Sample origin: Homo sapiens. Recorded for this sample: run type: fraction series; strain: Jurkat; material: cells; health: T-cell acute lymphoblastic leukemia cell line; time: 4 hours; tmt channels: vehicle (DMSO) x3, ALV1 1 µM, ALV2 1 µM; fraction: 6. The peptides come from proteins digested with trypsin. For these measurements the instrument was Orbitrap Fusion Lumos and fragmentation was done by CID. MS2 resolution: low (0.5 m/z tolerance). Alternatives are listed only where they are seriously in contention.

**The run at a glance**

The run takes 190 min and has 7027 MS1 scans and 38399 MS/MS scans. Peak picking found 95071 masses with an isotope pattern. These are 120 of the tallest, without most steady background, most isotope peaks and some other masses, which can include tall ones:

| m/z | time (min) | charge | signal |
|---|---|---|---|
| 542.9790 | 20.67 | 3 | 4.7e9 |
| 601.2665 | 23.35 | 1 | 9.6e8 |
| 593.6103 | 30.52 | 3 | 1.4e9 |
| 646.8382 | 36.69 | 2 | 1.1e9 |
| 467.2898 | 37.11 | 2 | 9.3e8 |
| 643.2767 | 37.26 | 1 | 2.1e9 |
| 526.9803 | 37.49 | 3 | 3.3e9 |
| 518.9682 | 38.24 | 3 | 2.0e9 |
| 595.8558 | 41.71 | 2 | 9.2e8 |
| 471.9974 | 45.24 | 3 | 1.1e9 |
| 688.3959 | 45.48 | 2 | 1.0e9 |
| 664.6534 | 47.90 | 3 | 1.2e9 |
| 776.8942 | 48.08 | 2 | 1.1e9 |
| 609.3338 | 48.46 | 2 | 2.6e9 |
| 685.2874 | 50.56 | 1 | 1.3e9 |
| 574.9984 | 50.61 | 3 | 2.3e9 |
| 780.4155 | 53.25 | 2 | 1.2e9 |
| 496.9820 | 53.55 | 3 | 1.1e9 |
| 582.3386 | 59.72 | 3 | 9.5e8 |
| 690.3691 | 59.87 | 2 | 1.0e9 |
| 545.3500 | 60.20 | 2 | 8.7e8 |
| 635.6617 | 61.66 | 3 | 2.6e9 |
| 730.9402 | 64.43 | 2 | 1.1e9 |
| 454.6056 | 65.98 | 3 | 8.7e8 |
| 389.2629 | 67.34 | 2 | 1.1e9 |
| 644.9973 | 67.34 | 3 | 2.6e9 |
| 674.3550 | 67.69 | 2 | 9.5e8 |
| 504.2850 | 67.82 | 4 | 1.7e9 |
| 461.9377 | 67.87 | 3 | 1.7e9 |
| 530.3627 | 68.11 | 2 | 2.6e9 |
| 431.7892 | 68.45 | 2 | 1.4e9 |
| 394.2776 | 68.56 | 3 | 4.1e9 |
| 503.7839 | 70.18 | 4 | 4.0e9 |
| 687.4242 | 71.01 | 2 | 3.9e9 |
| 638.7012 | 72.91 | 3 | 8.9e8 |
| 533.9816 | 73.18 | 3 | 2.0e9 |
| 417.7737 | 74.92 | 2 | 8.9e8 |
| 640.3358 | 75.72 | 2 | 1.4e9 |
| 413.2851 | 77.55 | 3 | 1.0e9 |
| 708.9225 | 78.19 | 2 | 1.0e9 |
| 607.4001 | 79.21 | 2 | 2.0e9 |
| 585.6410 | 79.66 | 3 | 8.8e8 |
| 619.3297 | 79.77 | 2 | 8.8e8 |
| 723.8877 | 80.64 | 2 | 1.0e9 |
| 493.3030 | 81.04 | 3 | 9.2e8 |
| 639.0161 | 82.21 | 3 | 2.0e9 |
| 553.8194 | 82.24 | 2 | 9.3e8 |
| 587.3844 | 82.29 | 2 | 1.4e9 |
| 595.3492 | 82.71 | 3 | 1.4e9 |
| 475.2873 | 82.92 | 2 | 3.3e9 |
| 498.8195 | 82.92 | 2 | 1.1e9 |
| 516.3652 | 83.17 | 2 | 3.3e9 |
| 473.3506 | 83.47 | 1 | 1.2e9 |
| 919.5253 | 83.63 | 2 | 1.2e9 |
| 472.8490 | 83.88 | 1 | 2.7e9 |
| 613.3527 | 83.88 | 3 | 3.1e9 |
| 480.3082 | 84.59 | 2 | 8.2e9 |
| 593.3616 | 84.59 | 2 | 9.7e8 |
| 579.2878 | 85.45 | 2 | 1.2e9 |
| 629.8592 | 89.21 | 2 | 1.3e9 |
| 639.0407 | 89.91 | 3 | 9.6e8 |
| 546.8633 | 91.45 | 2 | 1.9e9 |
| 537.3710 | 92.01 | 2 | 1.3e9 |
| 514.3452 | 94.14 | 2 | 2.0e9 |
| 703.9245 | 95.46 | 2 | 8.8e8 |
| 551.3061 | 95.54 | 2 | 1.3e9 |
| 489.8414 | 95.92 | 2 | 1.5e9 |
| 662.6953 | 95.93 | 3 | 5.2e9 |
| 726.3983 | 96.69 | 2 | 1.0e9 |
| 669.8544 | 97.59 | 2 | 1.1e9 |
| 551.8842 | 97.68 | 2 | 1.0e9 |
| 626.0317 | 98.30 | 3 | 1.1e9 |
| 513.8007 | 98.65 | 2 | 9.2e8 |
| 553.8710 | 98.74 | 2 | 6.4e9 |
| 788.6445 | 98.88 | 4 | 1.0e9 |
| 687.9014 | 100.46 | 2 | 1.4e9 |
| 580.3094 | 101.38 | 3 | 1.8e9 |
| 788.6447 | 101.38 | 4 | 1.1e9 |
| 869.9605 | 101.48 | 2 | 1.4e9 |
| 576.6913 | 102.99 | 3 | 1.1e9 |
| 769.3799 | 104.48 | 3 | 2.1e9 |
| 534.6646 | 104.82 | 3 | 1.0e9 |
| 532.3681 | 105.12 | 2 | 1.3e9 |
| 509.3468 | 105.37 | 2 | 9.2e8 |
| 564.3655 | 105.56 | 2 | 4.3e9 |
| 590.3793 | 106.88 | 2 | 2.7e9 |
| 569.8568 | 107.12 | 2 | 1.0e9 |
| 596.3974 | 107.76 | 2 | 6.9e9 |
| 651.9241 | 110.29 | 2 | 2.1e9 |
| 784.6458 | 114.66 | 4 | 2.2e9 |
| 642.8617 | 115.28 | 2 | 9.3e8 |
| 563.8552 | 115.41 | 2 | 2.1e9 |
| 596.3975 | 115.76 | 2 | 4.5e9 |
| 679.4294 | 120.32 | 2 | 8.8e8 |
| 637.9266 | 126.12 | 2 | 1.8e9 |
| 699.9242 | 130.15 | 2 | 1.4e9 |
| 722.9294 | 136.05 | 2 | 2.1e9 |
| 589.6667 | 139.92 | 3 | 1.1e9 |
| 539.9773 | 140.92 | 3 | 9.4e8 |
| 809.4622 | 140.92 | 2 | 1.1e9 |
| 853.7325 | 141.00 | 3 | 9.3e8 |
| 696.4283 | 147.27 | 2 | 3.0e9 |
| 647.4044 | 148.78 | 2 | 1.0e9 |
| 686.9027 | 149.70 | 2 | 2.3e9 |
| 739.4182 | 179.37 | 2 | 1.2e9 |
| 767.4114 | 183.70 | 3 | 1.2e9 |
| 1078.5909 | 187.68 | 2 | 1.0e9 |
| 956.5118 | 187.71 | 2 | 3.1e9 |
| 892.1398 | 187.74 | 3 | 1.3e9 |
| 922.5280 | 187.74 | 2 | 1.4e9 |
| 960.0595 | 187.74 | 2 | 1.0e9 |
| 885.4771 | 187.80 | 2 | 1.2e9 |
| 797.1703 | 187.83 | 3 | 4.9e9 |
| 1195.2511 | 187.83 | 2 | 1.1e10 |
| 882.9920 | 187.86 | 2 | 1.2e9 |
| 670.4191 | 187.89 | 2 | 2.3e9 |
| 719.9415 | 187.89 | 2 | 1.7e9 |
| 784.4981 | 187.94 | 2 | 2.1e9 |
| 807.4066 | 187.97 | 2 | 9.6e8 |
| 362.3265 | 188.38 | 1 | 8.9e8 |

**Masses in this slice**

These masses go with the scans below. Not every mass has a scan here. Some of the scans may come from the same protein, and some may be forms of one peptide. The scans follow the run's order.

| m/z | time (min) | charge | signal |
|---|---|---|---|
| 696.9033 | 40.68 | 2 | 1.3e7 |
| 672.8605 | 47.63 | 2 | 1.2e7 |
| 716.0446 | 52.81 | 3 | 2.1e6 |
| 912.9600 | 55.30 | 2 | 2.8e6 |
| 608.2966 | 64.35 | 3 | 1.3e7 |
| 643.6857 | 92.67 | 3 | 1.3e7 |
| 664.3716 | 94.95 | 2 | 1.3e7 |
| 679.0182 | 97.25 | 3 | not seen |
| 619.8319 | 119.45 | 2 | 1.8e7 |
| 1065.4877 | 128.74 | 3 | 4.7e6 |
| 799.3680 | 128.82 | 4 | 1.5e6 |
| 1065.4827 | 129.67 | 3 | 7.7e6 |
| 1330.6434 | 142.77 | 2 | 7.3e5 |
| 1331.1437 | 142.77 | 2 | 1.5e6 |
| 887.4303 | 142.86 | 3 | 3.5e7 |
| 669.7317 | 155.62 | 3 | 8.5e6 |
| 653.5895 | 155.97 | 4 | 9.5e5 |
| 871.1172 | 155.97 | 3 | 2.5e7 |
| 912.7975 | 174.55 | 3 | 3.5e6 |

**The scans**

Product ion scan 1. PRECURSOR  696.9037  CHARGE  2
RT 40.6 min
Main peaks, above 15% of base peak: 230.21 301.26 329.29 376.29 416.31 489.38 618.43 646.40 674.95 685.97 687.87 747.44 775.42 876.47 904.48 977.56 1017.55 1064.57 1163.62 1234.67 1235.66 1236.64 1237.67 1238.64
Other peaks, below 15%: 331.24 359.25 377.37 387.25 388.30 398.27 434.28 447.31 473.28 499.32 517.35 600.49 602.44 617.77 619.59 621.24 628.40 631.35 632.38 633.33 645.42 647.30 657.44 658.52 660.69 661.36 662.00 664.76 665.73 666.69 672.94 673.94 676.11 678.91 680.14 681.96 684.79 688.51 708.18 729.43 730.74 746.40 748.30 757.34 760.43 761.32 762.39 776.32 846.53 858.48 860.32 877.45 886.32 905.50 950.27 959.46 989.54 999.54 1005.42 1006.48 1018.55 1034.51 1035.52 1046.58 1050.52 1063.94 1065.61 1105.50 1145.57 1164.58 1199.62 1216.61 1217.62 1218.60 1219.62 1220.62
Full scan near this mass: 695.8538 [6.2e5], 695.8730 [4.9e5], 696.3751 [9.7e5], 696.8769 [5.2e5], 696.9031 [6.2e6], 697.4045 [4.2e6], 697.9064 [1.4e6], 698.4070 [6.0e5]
Peak assignments: {"y1+": 376.29, "y3+": 618.43, "y4+": 747.44, "y5+": 876.47, "y6+": 977.56, "y7+": 1064.57, "b1+": 329.29, "b2+": 416.31, "b3+": 517.35, "b4+": 646.40, "b5+": 775.42, "b6+": 904.48, "b7+": 1017.55, "y3-H2O+": 600.49, "y4-H2O+": 729.43, "y5-H2O+": 858.48, "y6-H2O+": 959.46, "y7-H2O+": 1046.58, "b3-H2O+": 499.32, "b4-H2O+": 628.40, "a1+": 301.26, "a2+": 388.30, "a7+": 989.54, "y2+ or a3+": 489.38, "precursor-H2O++": 687.87, "y1+ isotope": 377.37, "y3+ isotope": 619.59, "b4+ isotope": 647.30, "y4+ isotope": 748.30, "b5+ isotope": 776.32, "y5+ isotope": 877.45, "b6+ isotope": 905.50, "b7+ isotope": 1018.55, "y7+ isotope": 1065.61}
Ranked matches:
* [TMT6plex]-VSTEEELK[TMT6plex], 99%
From: E3 ubiquitin-protein ligase RNF213 (RNF213, Q63HN8)

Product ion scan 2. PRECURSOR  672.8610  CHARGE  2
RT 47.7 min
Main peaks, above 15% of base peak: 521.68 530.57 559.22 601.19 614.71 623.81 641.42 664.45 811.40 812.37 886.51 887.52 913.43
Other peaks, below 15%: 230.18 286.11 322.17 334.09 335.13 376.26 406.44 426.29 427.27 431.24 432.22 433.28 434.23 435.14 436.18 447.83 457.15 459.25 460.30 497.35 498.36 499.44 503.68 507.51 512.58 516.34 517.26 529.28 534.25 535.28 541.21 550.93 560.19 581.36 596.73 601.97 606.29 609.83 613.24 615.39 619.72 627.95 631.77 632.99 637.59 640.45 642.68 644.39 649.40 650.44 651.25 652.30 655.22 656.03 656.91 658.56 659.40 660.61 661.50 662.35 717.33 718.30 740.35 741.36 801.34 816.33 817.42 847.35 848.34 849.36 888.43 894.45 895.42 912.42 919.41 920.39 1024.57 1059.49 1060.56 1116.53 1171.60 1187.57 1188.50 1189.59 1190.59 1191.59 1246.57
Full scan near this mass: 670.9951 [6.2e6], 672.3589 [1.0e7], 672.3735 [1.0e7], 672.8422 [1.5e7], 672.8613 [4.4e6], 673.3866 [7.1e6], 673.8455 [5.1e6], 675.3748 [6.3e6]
Peak assignments: -
Ranked matches: unknown

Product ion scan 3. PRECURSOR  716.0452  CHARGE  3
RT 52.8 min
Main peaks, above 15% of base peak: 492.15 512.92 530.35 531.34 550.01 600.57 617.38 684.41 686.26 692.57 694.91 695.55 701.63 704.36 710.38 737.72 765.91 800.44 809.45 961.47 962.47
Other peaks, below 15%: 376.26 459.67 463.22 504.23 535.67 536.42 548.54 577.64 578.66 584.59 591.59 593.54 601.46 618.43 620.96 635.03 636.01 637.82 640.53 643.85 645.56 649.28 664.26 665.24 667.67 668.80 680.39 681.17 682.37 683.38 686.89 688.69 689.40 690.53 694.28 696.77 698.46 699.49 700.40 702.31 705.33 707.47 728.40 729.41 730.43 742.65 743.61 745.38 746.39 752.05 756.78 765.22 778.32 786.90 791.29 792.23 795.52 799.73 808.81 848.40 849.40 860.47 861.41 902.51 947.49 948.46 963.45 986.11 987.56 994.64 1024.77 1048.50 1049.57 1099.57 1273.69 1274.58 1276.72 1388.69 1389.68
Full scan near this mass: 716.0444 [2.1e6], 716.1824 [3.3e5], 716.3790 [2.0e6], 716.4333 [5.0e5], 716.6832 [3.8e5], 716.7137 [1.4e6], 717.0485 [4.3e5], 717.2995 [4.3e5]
Peak assignments: {"y1+": 376.26, "y3+": 530.35, "y4+": 617.38, "y5+": 745.38, "y6+": 860.47, "y7+": 947.49, "y8+": 1048.50, "y9++": 593.54, "b2+": 492.15, "b4+": 664.26, "b6+": 848.40, "b7+": 961.47, "b8++": 550.01, "b9++": 600.57, "b10++": 643.85, "b11++": 701.63, "b13++": 808.81, "y5-NH3+": 728.40, "y11-H2O++": 684.41, "b10-H2O++": 635.03, "precursor-H2O+++": 710.38, "y3+ isotope": 531.34, "y4+ isotope": 618.43, "y5-NH3+ isotope": 729.41, "y5+ isotope": 746.39, "y8+ isotope": 1049.57}
Ranked matches:
* [TMT6plex]-DFATPSLHTSDQSPGK[TMT6plex], 99%
From: E3 ubiquitin-protein ligase RNF213 (RNF213, Q63HN8)

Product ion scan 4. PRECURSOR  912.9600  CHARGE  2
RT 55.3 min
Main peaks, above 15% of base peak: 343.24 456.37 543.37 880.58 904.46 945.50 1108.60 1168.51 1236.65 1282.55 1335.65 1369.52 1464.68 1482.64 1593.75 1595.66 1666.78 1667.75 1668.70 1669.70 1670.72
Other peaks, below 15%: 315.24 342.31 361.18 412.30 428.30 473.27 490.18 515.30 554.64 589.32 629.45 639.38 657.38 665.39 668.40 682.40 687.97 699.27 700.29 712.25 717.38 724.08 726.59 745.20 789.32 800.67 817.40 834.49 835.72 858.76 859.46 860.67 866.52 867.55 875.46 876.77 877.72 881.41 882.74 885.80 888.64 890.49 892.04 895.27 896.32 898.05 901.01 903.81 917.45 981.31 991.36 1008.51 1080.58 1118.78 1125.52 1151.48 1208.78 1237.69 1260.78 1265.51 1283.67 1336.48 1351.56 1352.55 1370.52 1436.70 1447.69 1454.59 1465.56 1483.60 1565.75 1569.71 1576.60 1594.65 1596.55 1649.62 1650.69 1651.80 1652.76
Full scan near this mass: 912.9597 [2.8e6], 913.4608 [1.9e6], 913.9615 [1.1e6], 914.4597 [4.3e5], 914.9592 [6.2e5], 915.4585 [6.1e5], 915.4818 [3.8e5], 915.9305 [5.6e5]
Peak assignments: {"y3+": 361.18, "y4+": 490.18, "y5+": 589.32, "y6+": 717.38, "y7+": 880.58, "y8+": 1008.51, "y9+": 1168.51, "y10+": 1282.55, "y11+": 1369.52, "y12+": 1482.64, "b1+": 343.24, "b2+": 456.37, "b3+": 543.37, "b4+": 657.38, "b5+": 817.40, "b6+": 945.50, "b7+": 1108.60, "b8+": 1236.65, "b9+": 1335.65, "b10+": 1464.68, "b11+": 1593.75, "b12+": 1650.69, "y4-NH3+": 473.27, "y6-H2O+": 699.27, "y6-NH3+": 700.29, "y8-NH3+": 991.36, "y9-NH3+": 1151.48, "y10-NH3+": 1265.51, "y11-H2O+": 1351.56, "y11-NH3+": 1352.55, "b4-H2O+": 639.38, "b10-NH3+": 1447.69, "a1+": 315.24, "a2+": 428.30, "a3+": 515.30, "a4+": 629.45, "a7+": 1080.58, "a10+": 1436.70, "a11+": 1565.75, "y7+ isotope": 881.41, "b8+ isotope": 1237.69, "y10+ isotope": 1283.67, "b9+ isotope": 1336.48, "y11+ isotope": 1370.52, "b10+ isotope": 1465.56, "y12+ isotope": 1483.60, "b11+ isotope": 1594.65, "b12+ isotope": 1651.80}
Ranked matches:
* [TMT6plex]-ILSNC[Carbamidomethyl]QYQVEEGR, 99%
From: E3 ubiquitin-protein ligase RNF213 (RNF213, Q63HN8)

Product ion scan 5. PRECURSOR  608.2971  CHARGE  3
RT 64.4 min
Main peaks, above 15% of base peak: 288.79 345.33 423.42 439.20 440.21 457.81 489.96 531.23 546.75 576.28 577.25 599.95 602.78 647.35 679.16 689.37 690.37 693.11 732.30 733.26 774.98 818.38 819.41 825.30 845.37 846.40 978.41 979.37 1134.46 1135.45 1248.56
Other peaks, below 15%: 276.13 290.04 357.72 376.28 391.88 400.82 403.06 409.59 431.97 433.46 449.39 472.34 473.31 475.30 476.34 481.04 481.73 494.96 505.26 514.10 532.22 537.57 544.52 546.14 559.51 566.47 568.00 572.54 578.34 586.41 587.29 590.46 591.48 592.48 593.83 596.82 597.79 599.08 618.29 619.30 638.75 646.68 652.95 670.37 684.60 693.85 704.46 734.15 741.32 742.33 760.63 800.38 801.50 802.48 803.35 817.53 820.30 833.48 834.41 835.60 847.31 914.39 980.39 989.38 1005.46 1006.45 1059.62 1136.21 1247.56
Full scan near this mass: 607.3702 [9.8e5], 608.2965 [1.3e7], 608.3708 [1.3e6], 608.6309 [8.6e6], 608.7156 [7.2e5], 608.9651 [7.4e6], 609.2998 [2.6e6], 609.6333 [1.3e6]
Peak assignments: {"y2+": 276.13, "y3+": 439.20, "y4+": 576.28, "y4++": 288.79, "y5+": 689.37, "y5++": 345.33, "y6+": 818.38, "y6++": 409.59, "y7+": 978.41, "y7++": 489.96, "y8++": 546.75, "y10++": 646.68, "b2+": 531.23, "b3+": 618.29, "b4+": 732.30, "b5+": 845.37, "b6+": 1005.46, "b7+": 1134.46, "b7++": 568.00, "b8+": 1247.56, "b9++": 693.11, "b11++": 825.30, "y6-H2O+": 800.38, "y6-H2O++": 400.82, "y3+ isotope": 440.21, "b2+ isotope": 532.22, "b3+ isotope": 619.30}
Ranked matches:
* [TMT6plex]-WDSNIC[Carbamidomethyl]ELHYTR, 99%
From: E3 ubiquitin-protein ligase RNF213 (RNF213, Q63HN8)

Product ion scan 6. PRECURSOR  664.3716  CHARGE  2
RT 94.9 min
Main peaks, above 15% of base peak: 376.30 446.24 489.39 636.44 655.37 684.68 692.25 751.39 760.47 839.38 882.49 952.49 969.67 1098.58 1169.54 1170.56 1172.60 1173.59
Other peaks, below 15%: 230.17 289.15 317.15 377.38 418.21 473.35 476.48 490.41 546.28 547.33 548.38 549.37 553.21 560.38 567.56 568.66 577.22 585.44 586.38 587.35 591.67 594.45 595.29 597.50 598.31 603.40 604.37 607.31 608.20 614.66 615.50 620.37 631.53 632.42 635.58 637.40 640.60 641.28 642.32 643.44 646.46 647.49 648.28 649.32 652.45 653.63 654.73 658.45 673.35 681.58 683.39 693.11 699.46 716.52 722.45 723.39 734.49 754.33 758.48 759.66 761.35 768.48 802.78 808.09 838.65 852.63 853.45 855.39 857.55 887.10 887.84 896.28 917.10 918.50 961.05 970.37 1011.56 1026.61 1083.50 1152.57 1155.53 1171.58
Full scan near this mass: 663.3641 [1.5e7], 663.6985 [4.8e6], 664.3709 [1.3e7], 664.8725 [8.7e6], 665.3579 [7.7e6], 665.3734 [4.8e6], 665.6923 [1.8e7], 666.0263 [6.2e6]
Peak assignments: {"y1+": 376.30, "y2+": 489.39, "y3+": 636.44, "y4+": 751.39, "y5+": 882.49, "y6+": 1011.56, "b1+": 317.15, "b2+": 446.24, "b3+": 577.22, "b4+": 692.25, "b5+": 839.38, "b6+": 952.49, "a1+": 289.15, "a2+": 418.21, "a3+": 549.37, "precursor-H2O++": 655.37, "y1+ isotope": 377.38, "y2+ isotope": 490.41, "y3+ isotope": 637.40, "b4+ isotope": 693.11}
Ranked matches:
* [TMT6plex]-SEMDFLK[TMT6plex], 99%
From: RAB11-binding protein RELCH (RELCH, Q9P260)

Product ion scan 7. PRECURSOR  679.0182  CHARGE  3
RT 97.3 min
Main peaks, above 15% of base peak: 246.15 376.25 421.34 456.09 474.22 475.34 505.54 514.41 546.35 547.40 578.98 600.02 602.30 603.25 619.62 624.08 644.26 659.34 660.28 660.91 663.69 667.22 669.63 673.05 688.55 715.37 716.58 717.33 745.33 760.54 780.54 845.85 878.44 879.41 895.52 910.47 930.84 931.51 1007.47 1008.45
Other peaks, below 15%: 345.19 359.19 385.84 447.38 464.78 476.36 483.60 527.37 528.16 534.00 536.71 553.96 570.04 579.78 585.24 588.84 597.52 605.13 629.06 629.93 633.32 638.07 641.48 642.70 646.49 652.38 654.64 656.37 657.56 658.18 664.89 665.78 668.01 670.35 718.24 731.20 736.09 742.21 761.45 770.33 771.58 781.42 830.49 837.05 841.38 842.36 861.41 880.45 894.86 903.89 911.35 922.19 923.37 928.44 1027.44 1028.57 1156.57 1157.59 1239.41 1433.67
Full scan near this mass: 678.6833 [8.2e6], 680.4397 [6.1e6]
Peak assignments: {"y2+": 246.15, "y3+": 345.19, "y4+": 474.22, "y5+": 602.30, "y6+": 715.37, "y7+": 878.44, "y8+": 1007.47, "y9++": 553.96, "y10++": 597.52, "y11++": 633.32, "b1+": 359.19, "b3+": 527.37, "b4+": 641.48, "b5+": 770.33, "b6+": 841.38, "b7+": 928.44, "b8+": 1027.44, "b8++": 514.41, "b9+": 1156.57, "b9++": 578.98, "b10++": 660.28, "b11++": 717.33, "b13++": 845.85, "b14++": 894.86, "b15++": 930.84, "y5-NH3+": 585.24, "y7-NH3+": 861.41, "b7-H2O+": 910.47, "b8-H2O++": 505.54, "b8+ isotope": 1028.57, "b9+ isotope": 1157.59}
Ranked matches:
* [TMT6plex]-EPANEASVEYLQEVAR at M+1, 99%
From: E3 ubiquitin-protein ligase RNF213 (RNF213, Q63HN8)

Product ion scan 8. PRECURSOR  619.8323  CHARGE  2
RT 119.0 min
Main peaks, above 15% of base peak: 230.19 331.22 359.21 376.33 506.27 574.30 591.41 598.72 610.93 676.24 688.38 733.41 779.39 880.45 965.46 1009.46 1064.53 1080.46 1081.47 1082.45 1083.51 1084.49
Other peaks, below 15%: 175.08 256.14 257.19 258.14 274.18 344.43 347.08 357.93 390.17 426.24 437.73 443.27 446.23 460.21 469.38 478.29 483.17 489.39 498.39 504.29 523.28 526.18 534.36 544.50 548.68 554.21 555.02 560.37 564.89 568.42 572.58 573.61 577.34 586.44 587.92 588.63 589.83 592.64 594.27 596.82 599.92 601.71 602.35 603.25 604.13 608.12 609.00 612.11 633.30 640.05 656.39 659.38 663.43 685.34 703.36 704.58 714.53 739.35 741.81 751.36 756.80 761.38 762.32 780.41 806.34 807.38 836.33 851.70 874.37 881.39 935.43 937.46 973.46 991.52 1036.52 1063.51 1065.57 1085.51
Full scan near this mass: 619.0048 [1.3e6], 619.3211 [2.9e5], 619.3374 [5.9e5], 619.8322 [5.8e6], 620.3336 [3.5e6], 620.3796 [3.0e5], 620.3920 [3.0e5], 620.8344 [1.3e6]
Peak assignments: {"y1+": 175.08, "y2+": 274.18, "y3+": 460.21, "y5+": 733.41, "y6+": 880.45, "b1+": 359.21, "b2+": 506.27, "b4+": 779.39, "b5+": 965.46, "b6+": 1064.53, "y2-H2O+": 256.14, "y2-NH3+": 257.19, "y3-NH3+": 443.27, "y4-NH3+": 603.25, "b4-H2O+": 761.38, "a1+": 331.22, "a2+": 478.29, "a3+": 591.41, "a4+": 751.36, "a5+": 937.46, "a6+": 1036.52, "precursor-H2O++": 610.93, "y4-NH3+ isotope": 604.13, "b4+ isotope": 780.41, "y6+ isotope": 881.39, "b6+ isotope": 1065.57}
Ranked matches:
* [TMT6plex]-EFIC[Carbamidomethyl]WVR, 95%
From: E3 ubiquitin-protein ligase RNF213 (RNF213, Q63HN8)

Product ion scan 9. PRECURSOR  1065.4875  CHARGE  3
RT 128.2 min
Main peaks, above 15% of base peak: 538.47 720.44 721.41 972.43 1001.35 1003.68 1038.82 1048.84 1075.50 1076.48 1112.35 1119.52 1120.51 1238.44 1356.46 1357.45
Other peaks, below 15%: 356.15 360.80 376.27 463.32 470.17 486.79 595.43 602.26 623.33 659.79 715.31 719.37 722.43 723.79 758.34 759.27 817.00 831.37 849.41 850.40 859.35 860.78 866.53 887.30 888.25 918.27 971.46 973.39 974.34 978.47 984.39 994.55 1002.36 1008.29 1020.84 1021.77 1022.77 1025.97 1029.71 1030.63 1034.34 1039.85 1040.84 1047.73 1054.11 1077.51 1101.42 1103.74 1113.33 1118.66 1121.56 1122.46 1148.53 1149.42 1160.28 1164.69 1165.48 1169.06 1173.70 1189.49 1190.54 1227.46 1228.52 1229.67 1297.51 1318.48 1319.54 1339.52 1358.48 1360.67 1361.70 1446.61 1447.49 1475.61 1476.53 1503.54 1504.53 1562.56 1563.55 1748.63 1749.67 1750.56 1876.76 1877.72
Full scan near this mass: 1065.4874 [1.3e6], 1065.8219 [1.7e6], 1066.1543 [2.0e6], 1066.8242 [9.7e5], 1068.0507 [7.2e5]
Peak assignments: {"y1+": 376.27, "y2+": 463.32, "y3+": 623.33, "y4+": 720.44, "y4++": 360.80, "y5+": 849.41, "y6+": 978.47, "y7+": 1075.50, "y7++": 538.47, "y8+": 1189.49, "y8++": 595.43, "y9+": 1318.48, "y10+": 1446.61, "y10++": 723.79, "y11++": 817.00, "y16++": 1038.82, "y17++": 1112.35, "b4+": 602.26, "b6+": 859.35, "b7+": 972.43, "b8+": 1119.52, "b11+": 1360.67, "b12+": 1475.61, "b14+": 1748.63, "b15+": 1876.76, "b16++": 1003.68, "b19++": 1173.70, "b20++": 1238.44, "y16-H2O++": 1029.71, "b2-H2O+": 470.17, "b8-H2O+": 1101.42, "b16-H2O++": 994.55, "y4+ isotope": 721.41, "y5+ isotope": 850.40, "b7+ isotope": 973.39, "y7+ isotope": 1076.48, "b8+ isotope": 1120.51, "y8+ isotope": 1190.54, "y9+ isotope": 1319.54, "b11+ isotope": 1361.70, "y10+ isotope": 1447.49, "b12+ isotope": 1476.53}
Ranked matches:
* [TMT6plex]-EEGGPC[Carbamidomethyl]LFPGSDSWQENPEEPC[Carbamidomethyl]SK[TMT6plex], 99%
From: E3 ubiquitin-protein ligase RNF213 (RNF213, Q63HN8)

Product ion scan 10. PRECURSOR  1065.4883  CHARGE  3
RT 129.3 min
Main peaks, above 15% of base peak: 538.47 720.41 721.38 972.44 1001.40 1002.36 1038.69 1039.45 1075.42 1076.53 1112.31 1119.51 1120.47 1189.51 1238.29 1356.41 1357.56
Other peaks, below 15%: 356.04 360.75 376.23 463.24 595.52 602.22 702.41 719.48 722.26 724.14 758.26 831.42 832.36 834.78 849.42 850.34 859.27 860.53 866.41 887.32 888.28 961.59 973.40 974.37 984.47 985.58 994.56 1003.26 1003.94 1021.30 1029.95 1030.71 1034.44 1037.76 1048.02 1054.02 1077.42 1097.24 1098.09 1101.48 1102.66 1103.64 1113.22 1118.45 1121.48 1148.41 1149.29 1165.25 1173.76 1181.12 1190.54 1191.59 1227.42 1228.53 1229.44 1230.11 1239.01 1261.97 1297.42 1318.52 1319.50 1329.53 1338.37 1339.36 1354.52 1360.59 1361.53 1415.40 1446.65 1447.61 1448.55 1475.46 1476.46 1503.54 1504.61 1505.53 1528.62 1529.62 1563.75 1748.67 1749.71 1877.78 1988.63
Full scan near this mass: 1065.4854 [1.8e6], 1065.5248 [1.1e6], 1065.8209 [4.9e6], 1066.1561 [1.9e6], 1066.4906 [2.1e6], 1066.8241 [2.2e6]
Same precursor as scan 9. The peaks in common include that scan's y5+, y7+, y7++, y8+, y9+, y10+, y16++ and y17++.
Peak assignments: {"y1+": 376.23, "y2+": 463.24, "y4+": 720.41, "y4++": 360.75, "y5+": 849.42, "y7+": 1075.42, "y7++": 538.47, "y8+": 1189.51, "y9+": 1318.52, "y10+": 1446.65, "y12++": 860.53, "y14++": 961.59, "y16++": 1038.69, "y17++": 1112.31, "y20++": 1297.42, "b4+": 602.22, "b6+": 859.27, "b7+": 972.44, "b8+": 1119.51, "b11+": 1360.59, "b14+": 1748.67, "b16++": 1003.94, "b20++": 1238.29, "b8-H2O+": 1101.48, "y16-NH3++ or y16-H2O++": 1029.95, "y4+ isotope": 721.38, "y5+ isotope": 850.34, "b7+ isotope": 973.40, "y7+ isotope": 1076.53, "b8-H2O+ isotope": 1102.66, "b8+ isotope": 1120.47, "y8+ isotope": 1190.54, "y9+ isotope": 1319.50, "b14+ isotope": 1749.71}
Ranked matches:
* [TMT6plex]-EEGGPC[Carbamidomethyl]LFPGSDSWQENPEEPC[Carbamidomethyl]SK[TMT6plex], 99%
From: E3 ubiquitin-protein ligase RNF213 (RNF213, Q63HN8)

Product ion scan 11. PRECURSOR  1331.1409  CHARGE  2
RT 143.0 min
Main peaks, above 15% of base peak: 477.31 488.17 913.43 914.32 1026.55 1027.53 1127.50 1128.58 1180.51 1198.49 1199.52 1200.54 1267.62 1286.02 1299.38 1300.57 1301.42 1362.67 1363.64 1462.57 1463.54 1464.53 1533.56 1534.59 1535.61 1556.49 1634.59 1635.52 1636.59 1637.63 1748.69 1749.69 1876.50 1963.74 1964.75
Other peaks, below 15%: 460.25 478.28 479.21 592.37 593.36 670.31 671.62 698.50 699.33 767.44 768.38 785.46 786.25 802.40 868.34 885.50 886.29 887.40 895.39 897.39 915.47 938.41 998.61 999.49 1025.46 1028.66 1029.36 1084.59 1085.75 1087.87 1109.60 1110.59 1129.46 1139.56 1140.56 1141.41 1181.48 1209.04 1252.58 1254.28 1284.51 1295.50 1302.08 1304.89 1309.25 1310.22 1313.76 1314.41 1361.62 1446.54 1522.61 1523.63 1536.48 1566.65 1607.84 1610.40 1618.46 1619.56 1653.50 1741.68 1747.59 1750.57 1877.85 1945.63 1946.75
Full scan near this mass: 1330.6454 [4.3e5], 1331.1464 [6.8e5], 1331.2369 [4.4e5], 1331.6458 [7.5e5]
Peak assignments: {"y2+": 477.31, "y3+": 592.37, "y5+": 938.41, "y6+": 1025.46, "y7+": 1140.56, "y9+": 1463.54, "y10+": 1534.59, "y11+": 1635.52, "y12+": 1748.69, "y14+": 1963.74, "b2+": 488.17, "b4+": 698.50, "b5+": 785.46, "b6+": 913.43, "b7+": 1026.55, "b8+": 1127.50, "b9+": 1198.49, "b10+": 1361.62, "b12+": 1636.59, "y9-NH3+": 1446.54, "b5-H2O+": 767.44, "b6-H2O+": 895.39, "b8-H2O+": 1109.60, "b9-H2O+": 1180.51, "a4+": 670.31, "a6+": 885.50, "a7+": 998.61, "y2+ isotope": 478.28, "b7+ isotope": 1027.53, "b8+ isotope": 1128.58, "y7+ isotope": 1141.41, "b9-H2O+ isotope": 1181.48, "y9+ isotope": 1464.53, "y10+ isotope": 1535.61, "b12+ isotope": 1637.63, "y12+ isotope": 1749.69, "y14+ isotope": 1964.75}
Ranked matches:
* [TMT6plex]-EEPLSQITAYC[Carbamidomethyl]N[Deamidated]SC[Carbamidomethyl]WDTK[TMT6plex], 65%
* [TMT6plex]-EEPLSQITAYC[Carbamidomethyl]NSC[Carbamidomethyl]WDTK[TMT6plex] at M+1, 25%
The extra dalton could be deamidation or an isotope peak.
From: E3 ubiquitin-protein ligase RNF213 (RNF213, Q63HN8)

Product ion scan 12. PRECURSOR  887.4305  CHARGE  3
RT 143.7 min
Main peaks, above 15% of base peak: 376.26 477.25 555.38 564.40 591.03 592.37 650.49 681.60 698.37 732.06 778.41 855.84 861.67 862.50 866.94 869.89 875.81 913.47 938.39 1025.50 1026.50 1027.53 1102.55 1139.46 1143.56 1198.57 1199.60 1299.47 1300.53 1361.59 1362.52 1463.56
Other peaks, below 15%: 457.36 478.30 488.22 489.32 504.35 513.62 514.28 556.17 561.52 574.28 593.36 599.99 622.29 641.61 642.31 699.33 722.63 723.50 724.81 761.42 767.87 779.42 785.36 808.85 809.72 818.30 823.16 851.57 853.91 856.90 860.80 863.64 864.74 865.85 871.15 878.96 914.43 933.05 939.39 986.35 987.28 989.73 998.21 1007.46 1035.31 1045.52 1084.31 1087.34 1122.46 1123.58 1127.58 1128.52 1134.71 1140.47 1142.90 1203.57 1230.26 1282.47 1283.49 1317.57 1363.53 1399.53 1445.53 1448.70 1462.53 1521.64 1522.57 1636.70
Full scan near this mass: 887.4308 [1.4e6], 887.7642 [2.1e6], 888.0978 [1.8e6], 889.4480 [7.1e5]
Peak assignments: {"y1+": 376.26, "y2+": 477.25, "y3+": 592.37, "y4+": 778.41, "y5+": 938.39, "y6+": 1025.50, "y7+": 1139.46, "y8+": 1299.47, "y9+": 1462.53, "y9++": 732.06, "y16++": 1087.34, "b2+": 488.22, "b4+": 698.37, "b5+": 785.36, "b6+": 913.47, "b7+": 1026.50, "b8+": 1127.58, "b8++": 564.40, "b9+": 1198.57, "b9++": 599.99, "b10+": 1361.59, "b10++": 681.60, "b11+": 1521.64, "y3-H2O+": 574.28, "y6-H2O+": 1007.46, "y7-NH3+": 1122.46, "y8-NH3+": 1282.47, "y9-NH3+": 1445.53, "b9-H2O++": 591.03, "b14-H2O++": 933.05, "b11++ or y4-NH3+": 761.42, "b12++ or y11++": 818.30, "y2+ isotope": 478.30, "y3+ isotope": 593.36, "b4+ isotope": 699.33, "y4+ isotope": 779.42, "b6+ isotope": 914.43, "y5+ isotope": 939.39, "b7+ isotope": 1027.53, "y7-NH3+ isotope": 1123.58, "b8+ isotope": 1128.52, "y7+ isotope": 1140.47, "b9+ isotope": 1199.60, "y8-NH3+ isotope": 1283.49, "y8+ isotope": 1300.53, "b10+ isotope": 1362.52, "b11+ isotope": 1522.57}
Ranked matches:
* [TMT6plex]-EEPLSQITAYC[Carbamidomethyl]NSC[Carbamidomethyl]WDTK[TMT6plex], 99%
From: E3 ubiquitin-protein ligase RNF213 (RNF213, Q63HN8)

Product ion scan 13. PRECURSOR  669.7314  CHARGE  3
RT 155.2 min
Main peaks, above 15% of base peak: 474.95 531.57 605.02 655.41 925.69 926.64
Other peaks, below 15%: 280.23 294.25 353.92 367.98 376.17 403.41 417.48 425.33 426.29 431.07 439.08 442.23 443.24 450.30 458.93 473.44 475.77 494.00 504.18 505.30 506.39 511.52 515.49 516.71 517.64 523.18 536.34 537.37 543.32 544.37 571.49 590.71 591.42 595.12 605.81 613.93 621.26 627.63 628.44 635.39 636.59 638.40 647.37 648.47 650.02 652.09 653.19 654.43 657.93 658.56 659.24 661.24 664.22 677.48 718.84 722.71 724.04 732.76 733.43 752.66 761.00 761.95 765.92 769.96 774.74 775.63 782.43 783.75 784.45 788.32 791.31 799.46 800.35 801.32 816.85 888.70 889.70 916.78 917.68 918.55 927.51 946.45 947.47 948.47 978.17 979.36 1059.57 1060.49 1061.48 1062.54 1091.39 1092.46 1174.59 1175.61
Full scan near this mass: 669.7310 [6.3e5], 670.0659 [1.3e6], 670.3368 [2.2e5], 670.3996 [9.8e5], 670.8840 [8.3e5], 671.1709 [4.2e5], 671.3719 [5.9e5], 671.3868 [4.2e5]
Peak assignments: {"y4+": 442.23, "y5+": 543.32, "y7+": 799.46, "y8+": 946.45, "y9+": 1059.57, "y10+": 1174.59, "b3++": 417.48, "b4++": 474.95, "b5++": 531.57, "b6++": 605.02, "b8++": 733.43, "b9++": 783.75, "y6-NH3+": 654.43, "y5+ isotope": 544.37}
Ranked matches:
* [TMT6plex]-K[TMT6plex]FVDIFQQTPLGR, 99%
From: E3 ubiquitin-protein ligase RNF213 (RNF213, Q63HN8)

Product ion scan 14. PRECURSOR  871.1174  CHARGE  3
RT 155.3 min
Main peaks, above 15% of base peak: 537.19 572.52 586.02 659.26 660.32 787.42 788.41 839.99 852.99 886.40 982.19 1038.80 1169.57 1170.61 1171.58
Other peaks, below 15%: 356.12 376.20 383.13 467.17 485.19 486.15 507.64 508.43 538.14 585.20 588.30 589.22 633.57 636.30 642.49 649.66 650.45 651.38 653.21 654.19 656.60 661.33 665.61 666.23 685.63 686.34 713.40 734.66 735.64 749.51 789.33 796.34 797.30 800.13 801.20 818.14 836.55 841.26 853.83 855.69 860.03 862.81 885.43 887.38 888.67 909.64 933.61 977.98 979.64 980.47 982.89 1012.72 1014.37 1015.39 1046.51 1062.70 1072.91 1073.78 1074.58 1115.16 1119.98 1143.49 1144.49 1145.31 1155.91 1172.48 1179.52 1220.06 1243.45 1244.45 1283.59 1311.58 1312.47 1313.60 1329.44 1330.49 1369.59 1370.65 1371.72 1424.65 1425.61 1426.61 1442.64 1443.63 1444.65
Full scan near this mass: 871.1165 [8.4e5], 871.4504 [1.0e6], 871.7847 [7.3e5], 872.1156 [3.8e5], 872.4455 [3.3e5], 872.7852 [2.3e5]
Peak assignments: {"y4+": 537.19, "y5+": 650.45, "y6+": 787.42, "y7+": 886.40, "y9+": 1169.57, "y9++": 585.20, "y11+": 1369.59, "y11++": 685.63, "b4+": 588.30, "b5+": 659.26, "b7+": 885.43, "b8+": 1014.37, "b8++": 507.64, "b9+": 1143.49, "b11++": 665.61, "b12+": 1442.64, "b18++": 1073.78, "b11-H2O+": 1311.58, "b12-H2O+": 1424.65, "y4+ isotope": 538.14, "y7+ isotope": 887.38}
Ranked matches:
* [TMT6plex]-AASEAPEEEVSLPWVHLAYQR, 99%
From: E3 ubiquitin-protein ligase RNF213 (RNF213, Q63HN8)

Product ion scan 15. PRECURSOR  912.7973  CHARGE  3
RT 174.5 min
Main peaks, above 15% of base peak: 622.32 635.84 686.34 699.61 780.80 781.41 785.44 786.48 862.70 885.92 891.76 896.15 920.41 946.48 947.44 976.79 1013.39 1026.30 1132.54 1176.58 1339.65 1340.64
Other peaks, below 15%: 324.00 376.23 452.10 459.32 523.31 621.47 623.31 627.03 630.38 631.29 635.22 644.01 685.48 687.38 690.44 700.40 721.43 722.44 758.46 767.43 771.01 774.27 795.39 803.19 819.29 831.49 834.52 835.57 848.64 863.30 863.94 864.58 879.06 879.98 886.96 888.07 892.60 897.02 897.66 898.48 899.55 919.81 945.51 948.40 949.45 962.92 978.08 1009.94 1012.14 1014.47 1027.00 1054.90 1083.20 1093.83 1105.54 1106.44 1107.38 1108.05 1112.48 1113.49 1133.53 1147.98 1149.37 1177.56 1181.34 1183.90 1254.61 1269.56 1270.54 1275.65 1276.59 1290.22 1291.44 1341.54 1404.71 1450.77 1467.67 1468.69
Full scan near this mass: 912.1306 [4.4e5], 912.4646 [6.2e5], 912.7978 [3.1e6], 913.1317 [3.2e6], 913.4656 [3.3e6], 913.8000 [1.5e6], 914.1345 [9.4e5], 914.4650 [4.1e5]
Peak assignments: {"y1+": 376.23, "y2+": 523.31, "y3+": 686.34, "y4+": 785.44, "y5+": 898.48, "y6+": 1013.39, "y7+": 1176.58, "y8+": 1339.65, "y9+": 1467.67, "y10++": 803.19, "y11++": 896.15, "b4+": 630.38, "b7+": 831.49, "b8+": 946.48, "b9+": 1132.54, "b10+": 1269.56, "b10++": 635.22, "b11++": 699.61, "b12++": 780.80, "b13++": 862.70, "b14++": 920.41, "b15++": 976.79, "b16++": 1026.30, "y4-H2O+": 767.43, "b4+ isotope": 631.29, "y4+ isotope": 786.48, "y5+ isotope": 899.55, "b8+ isotope": 947.44, "y6+ isotope": 1014.47, "b9+ isotope": 1133.53, "y7+ isotope": 1177.56, "b10+ isotope": 1270.54}
Ranked matches:
* [TMT6plex]-SSLLGSGDWHQYYDIVYM[Oxidation]K[TMT6plex], 99%
From: E3 ubiquitin-protein ligase RNF213 (RNF213, Q63HN8)

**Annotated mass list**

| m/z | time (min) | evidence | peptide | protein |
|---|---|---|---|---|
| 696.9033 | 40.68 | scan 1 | [TMT6plex]-VSTEEELK[TMT6plex] | RNF213 |
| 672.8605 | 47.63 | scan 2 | not assigned | - |
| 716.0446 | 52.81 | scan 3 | [TMT6plex]-DFATPSLHTSDQSPGK[TMT6plex] | RNF213 |
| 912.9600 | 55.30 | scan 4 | [TMT6plex]-ILSNC[Carbamidomethyl]QYQVEEGR | RNF213 |
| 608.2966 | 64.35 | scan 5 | [TMT6plex]-WDSNIC[Carbamidomethyl]ELHYTR | RNF213 |
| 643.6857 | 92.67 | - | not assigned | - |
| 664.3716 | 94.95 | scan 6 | [TMT6plex]-SEMDFLK[TMT6plex] | RELCH |
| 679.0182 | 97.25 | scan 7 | [TMT6plex]-EPANEASVEYLQEVAR at M+1 | RNF213 |
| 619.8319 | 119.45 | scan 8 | [TMT6plex]-EFIC[Carbamidomethyl]WVR | RNF213 |
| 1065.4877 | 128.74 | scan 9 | [TMT6plex]-EEGGPC[Carbamidomethyl]LFPGSDSWQENPEEPC[Carbamidomethyl]SK[TMT6plex] | RNF213 |
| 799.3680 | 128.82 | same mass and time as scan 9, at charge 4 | [TMT6plex]-EEGGPC[Carbamidomethyl]LFPGSDSWQENPEEPC[Carbamidomethyl]SK[TMT6plex] | RNF213 |
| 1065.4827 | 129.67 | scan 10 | [TMT6plex]-EEGGPC[Carbamidomethyl]LFPGSDSWQENPEEPC[Carbamidomethyl]SK[TMT6plex] | RNF213 |
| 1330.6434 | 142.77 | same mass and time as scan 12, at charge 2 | [TMT6plex]-EEPLSQITAYC[Carbamidomethyl]NSC[Carbamidomethyl]WDTK[TMT6plex] | RNF213 |
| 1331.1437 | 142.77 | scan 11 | [TMT6plex]-EEPLSQITAYC[Carbamidomethyl]N[Deamidated]SC[Carbamidomethyl]WDTK[TMT6plex] (uncertain) | RNF213 |
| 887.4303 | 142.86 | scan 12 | [TMT6plex]-EEPLSQITAYC[Carbamidomethyl]NSC[Carbamidomethyl]WDTK[TMT6plex] | RNF213 |
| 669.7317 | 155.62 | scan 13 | [TMT6plex]-K[TMT6plex]FVDIFQQTPLGR | RNF213 |
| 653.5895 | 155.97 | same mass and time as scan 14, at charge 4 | [TMT6plex]-AASEAPEEEVSLPWVHLAYQR | RNF213 |
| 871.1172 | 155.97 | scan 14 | [TMT6plex]-AASEAPEEEVSLPWVHLAYQR | RNF213 |
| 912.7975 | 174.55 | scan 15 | [TMT6plex]-SSLLGSGDWHQYYDIVYM[Oxidation]K[TMT6plex] | RNF213 |

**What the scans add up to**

- Scans 1, 3, 4, 5, 7, 8, 9, 10, 11, 12, 13, 14 and 15: 11 peptides of E3 ubiquitin-protein ligase RNF213 (RNF213, Q63HN8). These scans cover residues 57-80, 413-424, 484-502, 968-985, 1426-1432, 2261-2276, 3738-3750, 3778-3785, 3800-3820, 4216-4231 and 4933-4945 of its 5207 residues.